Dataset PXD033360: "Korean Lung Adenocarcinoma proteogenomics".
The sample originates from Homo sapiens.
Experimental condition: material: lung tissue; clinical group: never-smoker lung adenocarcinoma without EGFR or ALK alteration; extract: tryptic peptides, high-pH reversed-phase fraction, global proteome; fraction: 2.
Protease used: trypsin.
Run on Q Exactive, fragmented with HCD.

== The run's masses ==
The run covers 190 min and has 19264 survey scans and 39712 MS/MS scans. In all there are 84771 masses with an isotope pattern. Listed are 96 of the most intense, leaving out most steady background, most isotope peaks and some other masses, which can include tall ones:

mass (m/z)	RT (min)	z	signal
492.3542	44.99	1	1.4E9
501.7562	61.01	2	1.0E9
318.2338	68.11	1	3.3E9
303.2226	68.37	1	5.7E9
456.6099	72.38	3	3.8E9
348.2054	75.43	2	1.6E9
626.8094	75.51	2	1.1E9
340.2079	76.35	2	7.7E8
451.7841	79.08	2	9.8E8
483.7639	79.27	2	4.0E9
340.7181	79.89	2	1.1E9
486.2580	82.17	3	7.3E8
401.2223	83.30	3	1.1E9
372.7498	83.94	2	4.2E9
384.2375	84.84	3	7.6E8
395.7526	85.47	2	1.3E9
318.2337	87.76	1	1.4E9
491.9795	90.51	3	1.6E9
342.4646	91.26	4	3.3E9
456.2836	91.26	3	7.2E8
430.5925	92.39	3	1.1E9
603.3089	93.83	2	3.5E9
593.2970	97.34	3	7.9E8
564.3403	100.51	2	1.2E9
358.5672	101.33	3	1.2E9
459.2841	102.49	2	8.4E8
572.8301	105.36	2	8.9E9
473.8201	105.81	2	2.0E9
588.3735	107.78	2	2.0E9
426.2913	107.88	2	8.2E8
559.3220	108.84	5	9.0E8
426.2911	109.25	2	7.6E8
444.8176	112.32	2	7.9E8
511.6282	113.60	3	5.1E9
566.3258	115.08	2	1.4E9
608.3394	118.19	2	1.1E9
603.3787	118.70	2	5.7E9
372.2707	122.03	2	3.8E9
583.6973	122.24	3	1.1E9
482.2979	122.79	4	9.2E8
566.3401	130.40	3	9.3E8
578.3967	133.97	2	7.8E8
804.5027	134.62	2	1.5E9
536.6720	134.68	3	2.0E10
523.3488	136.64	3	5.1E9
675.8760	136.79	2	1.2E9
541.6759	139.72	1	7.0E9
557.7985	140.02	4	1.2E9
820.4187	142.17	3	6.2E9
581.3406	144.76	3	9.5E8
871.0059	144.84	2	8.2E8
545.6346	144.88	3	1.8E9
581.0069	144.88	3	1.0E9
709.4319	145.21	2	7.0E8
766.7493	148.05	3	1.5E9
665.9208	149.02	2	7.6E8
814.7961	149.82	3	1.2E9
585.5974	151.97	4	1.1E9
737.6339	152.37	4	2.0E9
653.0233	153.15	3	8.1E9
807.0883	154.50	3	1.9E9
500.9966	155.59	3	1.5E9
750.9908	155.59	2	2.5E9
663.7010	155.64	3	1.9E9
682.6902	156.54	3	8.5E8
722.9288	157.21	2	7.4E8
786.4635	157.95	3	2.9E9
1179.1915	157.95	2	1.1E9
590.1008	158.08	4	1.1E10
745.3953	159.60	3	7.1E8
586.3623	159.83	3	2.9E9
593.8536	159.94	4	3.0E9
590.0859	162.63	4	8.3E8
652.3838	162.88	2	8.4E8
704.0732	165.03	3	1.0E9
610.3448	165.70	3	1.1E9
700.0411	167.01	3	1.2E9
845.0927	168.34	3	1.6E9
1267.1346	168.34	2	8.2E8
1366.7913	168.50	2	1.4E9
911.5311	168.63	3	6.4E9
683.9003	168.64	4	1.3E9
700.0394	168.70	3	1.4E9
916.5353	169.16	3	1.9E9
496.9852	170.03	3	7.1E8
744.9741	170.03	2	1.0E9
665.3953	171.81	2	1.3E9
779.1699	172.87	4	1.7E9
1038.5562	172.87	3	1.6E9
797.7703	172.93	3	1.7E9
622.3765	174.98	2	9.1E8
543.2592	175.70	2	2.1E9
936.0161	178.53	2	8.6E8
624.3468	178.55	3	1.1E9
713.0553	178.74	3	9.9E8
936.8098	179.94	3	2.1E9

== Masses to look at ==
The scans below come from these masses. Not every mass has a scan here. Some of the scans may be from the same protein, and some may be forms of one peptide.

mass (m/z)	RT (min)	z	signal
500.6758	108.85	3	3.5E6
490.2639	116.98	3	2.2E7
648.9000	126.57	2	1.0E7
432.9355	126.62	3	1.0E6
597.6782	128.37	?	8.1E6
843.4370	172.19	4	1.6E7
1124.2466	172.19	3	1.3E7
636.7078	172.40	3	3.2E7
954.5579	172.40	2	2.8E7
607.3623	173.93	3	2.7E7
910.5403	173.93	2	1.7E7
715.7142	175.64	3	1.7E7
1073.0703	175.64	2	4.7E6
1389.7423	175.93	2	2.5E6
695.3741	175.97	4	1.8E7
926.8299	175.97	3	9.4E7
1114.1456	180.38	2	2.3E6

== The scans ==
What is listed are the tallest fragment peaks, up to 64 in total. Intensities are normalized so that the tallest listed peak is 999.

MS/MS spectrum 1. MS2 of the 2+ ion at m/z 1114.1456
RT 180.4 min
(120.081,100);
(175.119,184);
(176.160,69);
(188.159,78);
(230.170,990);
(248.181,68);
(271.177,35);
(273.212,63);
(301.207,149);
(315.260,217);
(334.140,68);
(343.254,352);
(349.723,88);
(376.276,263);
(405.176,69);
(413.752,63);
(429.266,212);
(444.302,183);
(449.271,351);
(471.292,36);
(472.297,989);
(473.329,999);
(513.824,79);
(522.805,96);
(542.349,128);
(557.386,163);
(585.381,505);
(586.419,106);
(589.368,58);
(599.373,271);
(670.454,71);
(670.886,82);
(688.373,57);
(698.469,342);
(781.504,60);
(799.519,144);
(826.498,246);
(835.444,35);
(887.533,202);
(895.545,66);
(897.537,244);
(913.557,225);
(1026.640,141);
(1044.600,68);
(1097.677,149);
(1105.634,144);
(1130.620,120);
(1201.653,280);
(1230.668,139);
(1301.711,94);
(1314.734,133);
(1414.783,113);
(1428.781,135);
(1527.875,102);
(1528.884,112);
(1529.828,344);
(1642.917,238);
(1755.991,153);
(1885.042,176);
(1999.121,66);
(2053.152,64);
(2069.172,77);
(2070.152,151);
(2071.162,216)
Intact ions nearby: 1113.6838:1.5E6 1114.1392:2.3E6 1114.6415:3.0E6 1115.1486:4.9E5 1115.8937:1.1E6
Sequence: (tmt)-LEILTNLANEANISTLLR, secure, 99%
What each peak is:
175.119 → y1+
230.170 → tag ion
271.177 → y2-NH3+
315.260 → a1+
343.254 → b1+
444.302 → a2+
472.297 → b2+
557.386 → a3+
585.381 → b3+
589.368 → y5+
698.469 → b4+
781.504 → b5-H2O+
799.519 → b5+
887.533 → y8+
895.545 → b6-H2O+
913.557 → b6+
1026.640 → b7+
1097.677 → b8+
1105.634 → precursor-NH3++
1130.620 → y10+
1201.653 → y11+
1314.734 → y12+
1428.781 → y13+
1529.828 → y14+
1642.917 → y15+
1755.991 → y16+
1885.042 → y17+

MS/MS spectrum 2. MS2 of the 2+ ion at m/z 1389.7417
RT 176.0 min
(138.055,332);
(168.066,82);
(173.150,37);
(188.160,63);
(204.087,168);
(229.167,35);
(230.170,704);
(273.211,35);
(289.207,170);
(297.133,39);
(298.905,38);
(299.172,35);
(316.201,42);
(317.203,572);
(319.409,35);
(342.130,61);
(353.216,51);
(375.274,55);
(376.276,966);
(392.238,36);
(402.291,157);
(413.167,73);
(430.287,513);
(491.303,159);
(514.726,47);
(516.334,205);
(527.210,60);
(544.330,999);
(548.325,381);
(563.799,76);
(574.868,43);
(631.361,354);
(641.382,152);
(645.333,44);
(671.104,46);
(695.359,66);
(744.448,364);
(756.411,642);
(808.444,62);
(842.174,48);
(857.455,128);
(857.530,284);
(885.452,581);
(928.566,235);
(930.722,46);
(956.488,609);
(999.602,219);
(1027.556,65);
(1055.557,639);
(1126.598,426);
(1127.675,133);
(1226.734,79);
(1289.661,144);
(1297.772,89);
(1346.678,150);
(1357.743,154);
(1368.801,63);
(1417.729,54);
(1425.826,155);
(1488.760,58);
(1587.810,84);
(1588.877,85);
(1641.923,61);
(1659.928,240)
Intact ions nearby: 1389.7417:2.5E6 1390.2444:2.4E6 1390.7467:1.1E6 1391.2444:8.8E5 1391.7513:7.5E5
Sequence: (tmt)-SINPDEAVAYGAAVQAAILM(ox)GDK(tmt), secure, 99%
What each peak is:
230.170 → tag ion
289.207 → a1+
299.172 → int. AVQ
317.203 → b1+
342.130 → int. PDE
376.276 → y1+
402.291 → a2+
413.167 → int. PDEA
430.287 → b2+
491.303 → y2+
516.334 → a3+
544.330 → b3+
548.325 → y3+
631.361 → y4-CH4SO+
641.382 → b4+
695.359 → y4+
744.448 → y5-CH4SO+
756.411 → b5+
808.444 → y5+
857.455 → a6+
857.530 → y6-CH4SO+
885.452 → b6+
928.566 → y7-CH4SO+
956.488 → b7+
999.602 → y8-CH4SO+
1027.556 → a8+
1055.557 → b8+
1126.598 → b9+
1226.734 → y10-CH4SO+
1289.661 → b10+
1297.772 → y11-CH4SO+
1346.678 → b11+
1357.743 → precursor-CH4SO++
1368.801 → y12-CH4SO+
1417.729 → b12+
1425.826 → y13-CH4SO+
1488.760 → b13+
1587.810 → b14+
1659.928 → y15-CH4SO+

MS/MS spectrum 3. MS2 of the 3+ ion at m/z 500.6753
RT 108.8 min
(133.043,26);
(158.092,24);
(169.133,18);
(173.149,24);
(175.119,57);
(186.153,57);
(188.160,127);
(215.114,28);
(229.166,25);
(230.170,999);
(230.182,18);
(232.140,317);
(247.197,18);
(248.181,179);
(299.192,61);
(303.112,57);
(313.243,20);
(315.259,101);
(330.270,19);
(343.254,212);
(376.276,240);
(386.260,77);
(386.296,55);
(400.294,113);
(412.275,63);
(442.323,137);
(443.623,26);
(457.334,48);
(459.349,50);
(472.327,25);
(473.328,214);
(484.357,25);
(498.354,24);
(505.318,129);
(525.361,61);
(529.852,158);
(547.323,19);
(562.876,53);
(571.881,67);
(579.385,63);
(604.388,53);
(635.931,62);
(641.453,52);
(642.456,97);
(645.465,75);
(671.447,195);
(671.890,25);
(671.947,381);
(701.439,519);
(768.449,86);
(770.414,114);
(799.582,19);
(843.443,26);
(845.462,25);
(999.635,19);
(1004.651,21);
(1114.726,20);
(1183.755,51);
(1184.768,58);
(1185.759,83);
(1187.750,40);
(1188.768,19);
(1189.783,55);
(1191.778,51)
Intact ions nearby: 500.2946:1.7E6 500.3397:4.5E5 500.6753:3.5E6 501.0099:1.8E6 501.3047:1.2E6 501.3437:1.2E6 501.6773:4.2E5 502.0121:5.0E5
Sequence: (tmt)-LVK(tmt)PVEK(tmt), secure, 99%
What each peak is:
230.170 → tag ion
315.259 → a1+
343.254 → b1+
376.276 → y1+
400.294 → b3++
442.323 → b2+
498.354 → b5++
505.318 → y2+
529.852 → y5++
562.876 → b6++
579.385 → y6++
604.388 → y3+
701.439 → y4+
799.582 → b3+

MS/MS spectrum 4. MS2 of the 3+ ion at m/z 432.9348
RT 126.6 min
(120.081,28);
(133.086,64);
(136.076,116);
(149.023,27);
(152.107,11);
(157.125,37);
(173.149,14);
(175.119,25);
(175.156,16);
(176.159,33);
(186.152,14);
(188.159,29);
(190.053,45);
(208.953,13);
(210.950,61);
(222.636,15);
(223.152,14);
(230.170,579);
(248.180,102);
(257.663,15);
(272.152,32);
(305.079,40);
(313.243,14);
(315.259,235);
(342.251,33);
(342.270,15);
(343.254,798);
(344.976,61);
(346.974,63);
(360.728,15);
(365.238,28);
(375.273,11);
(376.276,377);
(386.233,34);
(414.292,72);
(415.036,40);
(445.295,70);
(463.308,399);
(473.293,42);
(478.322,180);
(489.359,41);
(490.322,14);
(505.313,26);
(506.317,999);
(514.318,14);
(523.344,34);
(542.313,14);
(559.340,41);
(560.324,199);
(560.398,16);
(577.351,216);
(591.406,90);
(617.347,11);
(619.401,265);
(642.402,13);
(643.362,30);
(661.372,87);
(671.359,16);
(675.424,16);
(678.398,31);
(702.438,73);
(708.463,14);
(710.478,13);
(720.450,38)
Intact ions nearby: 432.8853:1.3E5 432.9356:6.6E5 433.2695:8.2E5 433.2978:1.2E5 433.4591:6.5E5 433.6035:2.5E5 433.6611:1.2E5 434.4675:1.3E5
Sequence: (tmt)-LYLTNSK(tmt), secure, 99%
What each peak is:
136.076 → imm Y
223.152 → y2-H2O++
230.170 → tag ion
315.259 → a1+
343.254 → b1+
376.276 → y1+
445.295 → y2-H2O+
463.308 → y2+
478.322 → a2+
506.317 → b2+
559.340 → y3-H2O+
560.324 → y3-NH3+
577.351 → y3+
591.406 → a3+
619.401 → b3+
661.372 → y4-NH3+
678.398 → y4+
702.438 → b4-H2O+
720.450 → b4+

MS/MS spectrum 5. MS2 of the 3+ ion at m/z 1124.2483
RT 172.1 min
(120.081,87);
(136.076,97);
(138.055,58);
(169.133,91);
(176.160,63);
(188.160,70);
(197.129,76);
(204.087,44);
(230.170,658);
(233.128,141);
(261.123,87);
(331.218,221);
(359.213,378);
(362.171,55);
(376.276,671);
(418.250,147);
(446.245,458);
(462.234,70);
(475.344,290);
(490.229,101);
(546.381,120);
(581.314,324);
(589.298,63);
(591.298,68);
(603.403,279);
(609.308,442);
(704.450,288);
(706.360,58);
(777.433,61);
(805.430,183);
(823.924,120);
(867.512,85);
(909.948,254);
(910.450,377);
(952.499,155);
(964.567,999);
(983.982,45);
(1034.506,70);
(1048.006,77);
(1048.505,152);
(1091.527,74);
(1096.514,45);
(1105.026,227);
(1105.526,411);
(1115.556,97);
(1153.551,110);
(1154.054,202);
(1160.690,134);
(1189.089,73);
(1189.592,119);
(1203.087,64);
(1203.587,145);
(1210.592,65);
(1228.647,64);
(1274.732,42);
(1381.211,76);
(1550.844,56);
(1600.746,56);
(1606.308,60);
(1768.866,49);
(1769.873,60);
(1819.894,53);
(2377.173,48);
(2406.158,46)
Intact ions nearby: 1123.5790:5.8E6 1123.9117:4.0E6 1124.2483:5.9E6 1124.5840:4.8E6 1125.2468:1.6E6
Sequence: (tmt)-ESYPVFYLFRDGDFENPVPYTGAVK(tmt) picked at isotope +2, secure, 99%
What each peak is:
120.081 → imm F
136.076 → imm Y
169.133 → int. PV-CO
197.129 → int. PV
230.170 → tag ion
233.128 → int. YP-CO
261.123 → int. YP
331.218 → a1+
359.213 → b1+
362.171 → int. PYT
376.276 → y1+
418.250 → a2+
446.245 → b2+
475.344 → y2+
490.229 → int. PYTGA
546.381 → y3+
581.314 → a3+
589.298 → int. PYTGAV
591.298 → b3-H2O+
603.403 → y4+
609.308 → b3+
704.450 → y5+
706.360 → b4+
777.433 → a5+
805.430 → b5+
823.924 → b11++
867.512 → y6+
909.948 → b13++
910.450 → y15-H2O++
952.499 → b6+
964.567 → y7+
1048.006 → b15++
1048.505 → b15++ isotope
1096.514 → b16-NH3++
1105.026 → b16++
1105.526 → b16++ isotope
1115.556 → b7+
1153.551 → b17++
1154.054 → b17++ isotope
1160.690 → y9+
1203.087 → b18++
1203.587 → b18++ isotope
1228.647 → b8+
1274.732 → y10+
1550.844 → y12+
1819.894 → y15-H2O+

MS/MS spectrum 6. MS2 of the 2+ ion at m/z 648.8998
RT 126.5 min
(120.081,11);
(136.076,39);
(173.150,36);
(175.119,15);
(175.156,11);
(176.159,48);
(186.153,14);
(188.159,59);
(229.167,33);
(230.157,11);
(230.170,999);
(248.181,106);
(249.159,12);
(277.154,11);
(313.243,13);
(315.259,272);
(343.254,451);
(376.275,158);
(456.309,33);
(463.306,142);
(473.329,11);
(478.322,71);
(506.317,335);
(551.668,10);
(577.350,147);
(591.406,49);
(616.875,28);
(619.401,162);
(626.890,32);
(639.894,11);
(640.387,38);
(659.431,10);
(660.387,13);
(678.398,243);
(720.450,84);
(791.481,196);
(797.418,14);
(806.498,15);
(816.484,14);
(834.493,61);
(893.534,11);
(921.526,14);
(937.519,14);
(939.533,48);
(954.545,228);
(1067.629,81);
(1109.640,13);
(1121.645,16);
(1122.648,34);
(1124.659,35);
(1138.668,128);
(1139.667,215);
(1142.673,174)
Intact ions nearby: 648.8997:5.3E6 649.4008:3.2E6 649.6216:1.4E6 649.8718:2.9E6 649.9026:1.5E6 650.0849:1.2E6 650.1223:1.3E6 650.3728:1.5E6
Same neutral mass as scan 4, at another charge and at about the same time. Shared peaks include that scan's b1+, b2+, b3+, b4+, y1+, y2+, y3+ and y4+.
Sequence: (tmt)-LYLTNSK(tmt), secure, 99%
What each peak is:
136.076 → imm Y
230.170 → tag ion
249.159 → int. YL-CO
277.154 → int. YL
315.259 → a1+
343.254 → b1+
376.275 → y1+
463.306 → y2+
478.322 → a2+
506.317 → b2+
577.350 → y3+
591.406 → a3+
619.401 → b3+
639.894 → precursor-H2O++
640.387 → precursor-NH3++
660.387 → y4-H2O+
678.398 → y4+
720.450 → b4+
791.481 → y5+
806.498 → a5+
816.484 → b5-H2O+
834.493 → b5+
893.534 → a6+
921.526 → b6+
937.519 → y6-NH3+
954.545 → y6+

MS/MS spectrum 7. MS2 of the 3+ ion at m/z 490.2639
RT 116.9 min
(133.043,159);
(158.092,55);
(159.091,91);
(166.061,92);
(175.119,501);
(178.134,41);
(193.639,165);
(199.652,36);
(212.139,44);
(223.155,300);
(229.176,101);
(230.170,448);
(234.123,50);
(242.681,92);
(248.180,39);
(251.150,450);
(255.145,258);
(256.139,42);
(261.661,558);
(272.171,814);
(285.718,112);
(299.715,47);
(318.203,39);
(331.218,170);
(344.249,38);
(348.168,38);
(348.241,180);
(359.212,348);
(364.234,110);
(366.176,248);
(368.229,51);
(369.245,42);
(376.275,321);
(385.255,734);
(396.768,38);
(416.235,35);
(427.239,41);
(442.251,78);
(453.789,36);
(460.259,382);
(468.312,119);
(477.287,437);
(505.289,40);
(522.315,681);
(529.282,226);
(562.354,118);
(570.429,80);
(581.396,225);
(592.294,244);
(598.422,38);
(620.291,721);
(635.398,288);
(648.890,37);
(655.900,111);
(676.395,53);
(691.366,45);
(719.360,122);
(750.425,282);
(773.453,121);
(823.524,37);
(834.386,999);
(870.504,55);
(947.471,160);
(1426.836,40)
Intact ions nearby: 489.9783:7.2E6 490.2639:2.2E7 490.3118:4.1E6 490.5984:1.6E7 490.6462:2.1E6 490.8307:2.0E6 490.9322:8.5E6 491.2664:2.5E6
Sequence: (tmt)-ETC(cam)VDLHLPR, secure, 99%
What each peak is:
133.043 → imm C(cam)
158.092 → y1-NH3+
175.119 → y1+
223.155 → int. LH-CO
230.170 → tag ion
251.150 → int. LH
255.145 → y2-NH3+
261.661 → y4++
272.171 → y2+
318.203 → y5++
331.218 → a1+
359.212 → b1+
364.234 → int. LHL
366.176 → int. DLH
368.229 → y3-NH3+
385.255 → y3+
442.251 → b2-H2O+
460.259 → b2+
505.289 → y4-NH3+
522.315 → y4+
592.294 → a3+
620.291 → b3+
635.398 → y5+
691.366 → a4+
719.360 → b4+
750.425 → y6+
834.386 → b5+
947.471 → b6+

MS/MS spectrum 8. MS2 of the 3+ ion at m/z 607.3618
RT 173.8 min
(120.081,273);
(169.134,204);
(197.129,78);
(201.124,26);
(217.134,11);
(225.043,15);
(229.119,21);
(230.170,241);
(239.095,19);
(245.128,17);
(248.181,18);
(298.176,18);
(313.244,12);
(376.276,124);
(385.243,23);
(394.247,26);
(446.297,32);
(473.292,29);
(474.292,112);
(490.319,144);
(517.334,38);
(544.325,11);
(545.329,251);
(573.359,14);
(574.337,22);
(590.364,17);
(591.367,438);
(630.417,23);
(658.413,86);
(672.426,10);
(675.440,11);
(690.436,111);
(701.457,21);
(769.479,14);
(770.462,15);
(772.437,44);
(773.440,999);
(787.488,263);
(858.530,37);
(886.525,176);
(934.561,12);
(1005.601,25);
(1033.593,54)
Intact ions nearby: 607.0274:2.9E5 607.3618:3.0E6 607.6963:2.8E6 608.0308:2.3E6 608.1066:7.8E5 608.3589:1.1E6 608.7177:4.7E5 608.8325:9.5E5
Sequence: (tmt)-PFAIDIFPVTNK(tmt), secure, 99%
What each peak is:
120.081 → imm F
169.134 → int. PV-CO
197.129 → int. PV
201.124 → int. VT
217.134 → int. FP-CO
229.119 → int. ID
230.170 → tag ion
245.128 → int. FP
298.176 → int. PVT
376.276 → y1+
385.243 → y5-H2O++
394.247 → y5++
446.297 → a2+
473.292 → y2-NH3+
474.292 → b2+
490.319 → y2+
517.334 → a3+
545.329 → b3+
573.359 → y3-H2O+
574.337 → y3-NH3+
591.367 → y3+
630.417 → a4+
658.413 → b4+
672.426 → y4-H2O+
690.436 → y4+
769.479 → y5-H2O+
770.462 → y5-NH3+
773.440 → b5+
787.488 → y5+
858.530 → a6+
886.525 → b6+
934.561 → y6+
1005.601 → a7+
1033.593 → b7+

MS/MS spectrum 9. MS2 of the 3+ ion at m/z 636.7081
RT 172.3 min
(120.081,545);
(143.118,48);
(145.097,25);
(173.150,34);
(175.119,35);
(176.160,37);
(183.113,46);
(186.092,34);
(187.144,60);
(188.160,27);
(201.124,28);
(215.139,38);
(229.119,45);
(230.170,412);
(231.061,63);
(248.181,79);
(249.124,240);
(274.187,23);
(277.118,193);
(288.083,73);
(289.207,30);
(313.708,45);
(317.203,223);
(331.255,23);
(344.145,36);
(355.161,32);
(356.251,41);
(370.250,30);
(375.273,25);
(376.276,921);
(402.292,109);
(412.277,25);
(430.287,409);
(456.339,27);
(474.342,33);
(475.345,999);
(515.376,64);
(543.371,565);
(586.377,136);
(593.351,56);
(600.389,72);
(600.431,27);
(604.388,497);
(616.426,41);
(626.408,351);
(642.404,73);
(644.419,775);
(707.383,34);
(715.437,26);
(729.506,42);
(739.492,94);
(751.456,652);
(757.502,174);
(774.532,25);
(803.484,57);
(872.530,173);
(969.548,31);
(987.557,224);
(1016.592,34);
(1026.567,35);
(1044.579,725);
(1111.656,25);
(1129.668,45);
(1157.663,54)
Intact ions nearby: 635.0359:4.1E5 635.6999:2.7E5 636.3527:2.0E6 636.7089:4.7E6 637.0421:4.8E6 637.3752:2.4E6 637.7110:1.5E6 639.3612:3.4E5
Sequence: (tmt)-SILTIDDGIFEVK(tmt), secure, 99%
What each peak is:
120.081 → imm F
187.144 → int. LT-CO
201.124 → int. ID-CO
215.139 → int. LT
229.119 → int. ID
230.170 → tag ion
231.061 → int. DD
249.124 → int. FE-CO
277.118 → int. FE
288.083 → int. DDG
289.207 → a1+
317.203 → b1+
344.145 → int. IDD
376.276 → y1+
402.292 → a2+
412.277 → b2-H2O+
430.287 → b2+
475.345 → y2+
515.376 → a3+
543.371 → b3+
586.377 → y3-H2O+
604.388 → y3+
616.426 → a4+
626.408 → b4-H2O+
644.419 → b4+
729.506 → a5+
739.492 → b5-H2O+
751.456 → y4+
757.502 → b5+
872.530 → b6+
969.548 → b7-H2O+
987.557 → b7+
1026.567 → b8-H2O+
1044.579 → b8+
1129.668 → a9+
1157.663 → b9+

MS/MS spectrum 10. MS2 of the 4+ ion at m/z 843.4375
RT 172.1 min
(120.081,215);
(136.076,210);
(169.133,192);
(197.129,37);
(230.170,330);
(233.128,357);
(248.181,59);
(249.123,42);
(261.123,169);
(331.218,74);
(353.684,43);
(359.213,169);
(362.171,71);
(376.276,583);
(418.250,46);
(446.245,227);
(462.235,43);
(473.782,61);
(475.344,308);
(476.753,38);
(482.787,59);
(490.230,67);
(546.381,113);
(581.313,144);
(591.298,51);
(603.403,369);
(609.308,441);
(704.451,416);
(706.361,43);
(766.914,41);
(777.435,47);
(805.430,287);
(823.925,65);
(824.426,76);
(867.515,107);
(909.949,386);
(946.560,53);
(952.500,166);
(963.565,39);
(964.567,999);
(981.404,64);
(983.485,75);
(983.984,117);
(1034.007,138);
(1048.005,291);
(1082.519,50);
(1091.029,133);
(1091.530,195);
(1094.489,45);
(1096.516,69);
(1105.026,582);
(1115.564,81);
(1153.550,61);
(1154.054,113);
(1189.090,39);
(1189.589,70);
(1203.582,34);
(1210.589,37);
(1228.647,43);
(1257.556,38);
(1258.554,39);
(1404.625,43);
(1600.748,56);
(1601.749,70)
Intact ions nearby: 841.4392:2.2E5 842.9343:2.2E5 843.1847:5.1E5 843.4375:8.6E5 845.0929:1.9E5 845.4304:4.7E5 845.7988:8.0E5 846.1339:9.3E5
Sequence: (tmt)-ESYPVFYLFRDGDFENPVPYTGAVK(tmt) picked at isotope +2, secure, 99%
What each peak is:
120.081 → imm F
136.076 → imm Y
169.133 → int. PV-CO
197.129 → int. PV
230.170 → tag ion
233.128 → int. YP-CO
261.123 → int. YP
331.218 → a1+
359.213 → b1+
362.171 → int. PYT
376.276 → y1+
418.250 → a2+
446.245 → b2+
473.782 → y7-H2O++
475.344 → y2+
482.787 → y7++
490.230 → int. PYTGA
546.381 → y3+
581.313 → a3+
591.298 → b3-H2O+
603.403 → y4+
609.308 → b3+
704.451 → y5+
706.361 → b4+
766.914 → y12-H2O++
777.435 → a5+
805.430 → b5+
823.925 → b11++
824.426 → y13-H2O++
867.515 → y6+
909.949 → b13++
946.560 → y7-H2O+
952.500 → b6+
964.567 → y7+
983.485 → b14++
983.984 → b14++ isotope
1048.005 → b15++
1096.516 → b16-NH3++
1105.026 → b16++
1115.564 → b7+
1153.550 → b17++
1154.054 → b17++ isotope
1228.647 → b8+

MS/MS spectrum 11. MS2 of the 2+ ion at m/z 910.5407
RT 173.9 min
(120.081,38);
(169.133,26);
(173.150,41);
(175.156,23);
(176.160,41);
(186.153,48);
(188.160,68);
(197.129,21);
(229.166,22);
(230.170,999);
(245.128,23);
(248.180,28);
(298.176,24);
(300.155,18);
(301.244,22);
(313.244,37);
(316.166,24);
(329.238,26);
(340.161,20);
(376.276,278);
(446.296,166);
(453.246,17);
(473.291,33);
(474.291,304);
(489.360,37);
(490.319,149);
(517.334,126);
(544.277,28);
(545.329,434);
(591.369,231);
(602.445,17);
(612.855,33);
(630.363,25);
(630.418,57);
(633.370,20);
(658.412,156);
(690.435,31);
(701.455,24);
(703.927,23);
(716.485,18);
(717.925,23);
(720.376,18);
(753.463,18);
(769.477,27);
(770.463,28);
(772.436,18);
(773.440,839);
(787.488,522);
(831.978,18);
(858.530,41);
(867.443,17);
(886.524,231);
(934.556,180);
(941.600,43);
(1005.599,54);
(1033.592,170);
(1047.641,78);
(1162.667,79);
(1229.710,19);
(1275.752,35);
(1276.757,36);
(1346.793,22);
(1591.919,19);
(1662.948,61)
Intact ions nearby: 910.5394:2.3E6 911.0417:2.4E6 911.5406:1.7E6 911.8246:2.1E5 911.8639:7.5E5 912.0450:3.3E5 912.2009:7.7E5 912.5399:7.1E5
The same neutral mass as scan 8, at another charge and at about the same time. The peaks in common include scan 8's b6+, b7+, y1+, y2+, y3+, y4+, y5+ and y6+.
Sequence: (tmt)-PFAIDIFPVTNK(tmt), secure, 99%
What each peak is:
120.081 → imm F
169.133 → int. PV-CO
197.129 → int. PV
230.170 → tag ion
245.128 → int. FP
298.176 → int. PVT
300.155 → int. AID
376.276 → y1+
446.296 → a2+
473.291 → y2-NH3+
474.291 → b2+
490.319 → y2+
517.334 → a3+
545.329 → b3+
591.369 → y3+
630.418 → a4+
658.412 → b4+
690.435 → y4+
769.477 → y5-H2O+
770.463 → y5-NH3+
773.440 → b5+
787.488 → y5+
858.530 → a6+
886.524 → b6+
934.556 → y6+
1005.599 → a7+
1033.592 → b7+
1047.641 → y7+
1162.667 → y8+
1229.710 → b9+
1275.752 → y9+
1276.757 → y9+ isotope
1346.793 → y10+

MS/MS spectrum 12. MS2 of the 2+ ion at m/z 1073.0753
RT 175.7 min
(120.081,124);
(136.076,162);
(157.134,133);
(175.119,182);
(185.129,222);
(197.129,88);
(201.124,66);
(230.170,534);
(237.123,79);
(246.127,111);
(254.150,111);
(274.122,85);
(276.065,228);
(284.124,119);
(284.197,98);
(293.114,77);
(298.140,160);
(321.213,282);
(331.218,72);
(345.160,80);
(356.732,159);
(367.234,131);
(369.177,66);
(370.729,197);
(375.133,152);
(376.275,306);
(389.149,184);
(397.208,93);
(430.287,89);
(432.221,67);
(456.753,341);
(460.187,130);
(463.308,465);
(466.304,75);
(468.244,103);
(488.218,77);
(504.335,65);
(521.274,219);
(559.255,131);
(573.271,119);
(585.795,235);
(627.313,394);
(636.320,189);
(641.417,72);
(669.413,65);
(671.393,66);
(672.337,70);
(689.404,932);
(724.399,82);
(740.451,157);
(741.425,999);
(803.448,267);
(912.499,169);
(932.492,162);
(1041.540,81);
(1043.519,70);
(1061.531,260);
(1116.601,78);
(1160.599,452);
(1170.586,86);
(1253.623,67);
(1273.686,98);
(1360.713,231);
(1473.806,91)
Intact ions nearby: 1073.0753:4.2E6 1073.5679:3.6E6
Sequence: AIVDC(cam)IISIVEENPESK(tmt), probable, 90%
What each peak is:
157.134 → a2+
185.129 → b2+
230.170 → tag ion
284.197 → b3+
375.133 → int. VDC(cam)
376.275 → y1+
389.149 → int. DC(cam)I
463.308 → y2+
488.218 → int. IVDC(cam)
559.255 → b5+
671.393 → y4-H2O+
672.337 → b6+
689.404 → y4+
803.448 → y5+
932.492 → y6+
1043.519 → y7-H2O+
1061.531 → y7+
1160.599 → y8+
1273.686 → y9+
1360.713 → y10+
1473.806 → y11+

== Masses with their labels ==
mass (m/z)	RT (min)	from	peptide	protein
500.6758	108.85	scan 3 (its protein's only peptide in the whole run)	(tmt)-LVK(tmt)PVEK(tmt)	SAMD9 (rests on one peptide)
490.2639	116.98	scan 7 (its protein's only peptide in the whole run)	(tmt)-ETC(cam)VDLHLPR	SERPINB4 (rests on one peptide)
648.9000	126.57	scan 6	(tmt)-LYLTNSK(tmt)	AP3B1 (or a close relative)
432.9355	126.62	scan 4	(tmt)-LYLTNSK(tmt)	AP3B1 (or a close relative)
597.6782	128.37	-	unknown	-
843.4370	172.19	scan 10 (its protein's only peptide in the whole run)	(tmt)-ESYPVFYLFRDGDFENPVPYTGAVK(tmt) picked at isotope +2	ERP29 (rests on one peptide)
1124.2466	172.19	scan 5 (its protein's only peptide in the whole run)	(tmt)-ESYPVFYLFRDGDFENPVPYTGAVK(tmt) picked at isotope +2	ERP29 (rests on one peptide)
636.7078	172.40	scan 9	(tmt)-SILTIDDGIFEVK(tmt)	HSPA1A (or a close relative)
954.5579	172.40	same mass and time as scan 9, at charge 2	(tmt)-SILTIDDGIFEVK(tmt)	HSPA1A (or a close relative)
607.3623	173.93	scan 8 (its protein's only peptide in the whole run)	(tmt)-PFAIDIFPVTNK(tmt)	SUMF2 (rests on one peptide)
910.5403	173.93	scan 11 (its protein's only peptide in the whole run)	(tmt)-PFAIDIFPVTNK(tmt)	SUMF2 (rests on one peptide)
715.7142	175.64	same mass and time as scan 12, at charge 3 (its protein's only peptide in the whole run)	AIVDC(cam)IISIVEENPESK(tmt)	COPG2 (rests on one peptide)
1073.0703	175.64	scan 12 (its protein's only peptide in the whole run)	AIVDC(cam)IISIVEENPESK(tmt)	COPG2 (rests on one peptide)
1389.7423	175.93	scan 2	(tmt)-SINPDEAVAYGAAVQAAILM(ox)GDK(tmt)	HSPA1A (or a close relative)
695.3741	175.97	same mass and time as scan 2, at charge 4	(tmt)-SINPDEAVAYGAAVQAAILM(ox)GDK(tmt)	HSPA1A (or a close relative)
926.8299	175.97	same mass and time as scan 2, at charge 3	(tmt)-SINPDEAVAYGAAVQAAILM(ox)GDK(tmt)	HSPA1A (or a close relative)
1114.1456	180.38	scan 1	(tmt)-LEILTNLANEANISTLLR	AP3B1

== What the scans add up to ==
- Scans 1, 4 and 6: 2 peptides of AP-3 complex subunit beta-1 (AP3B1, O00203). These scans cover residues 390-407 and 543-549 of its 1094 residues. 1 of the peptides could also come from a close relative.
- Scans 2 and 9: 2 peptides of Heat shock 70 kDa protein 1A (HSPA1A, P0DMV8). These scans cover residues 208-220 and 362-384 of its 641 residues. Each could also come from a close relative.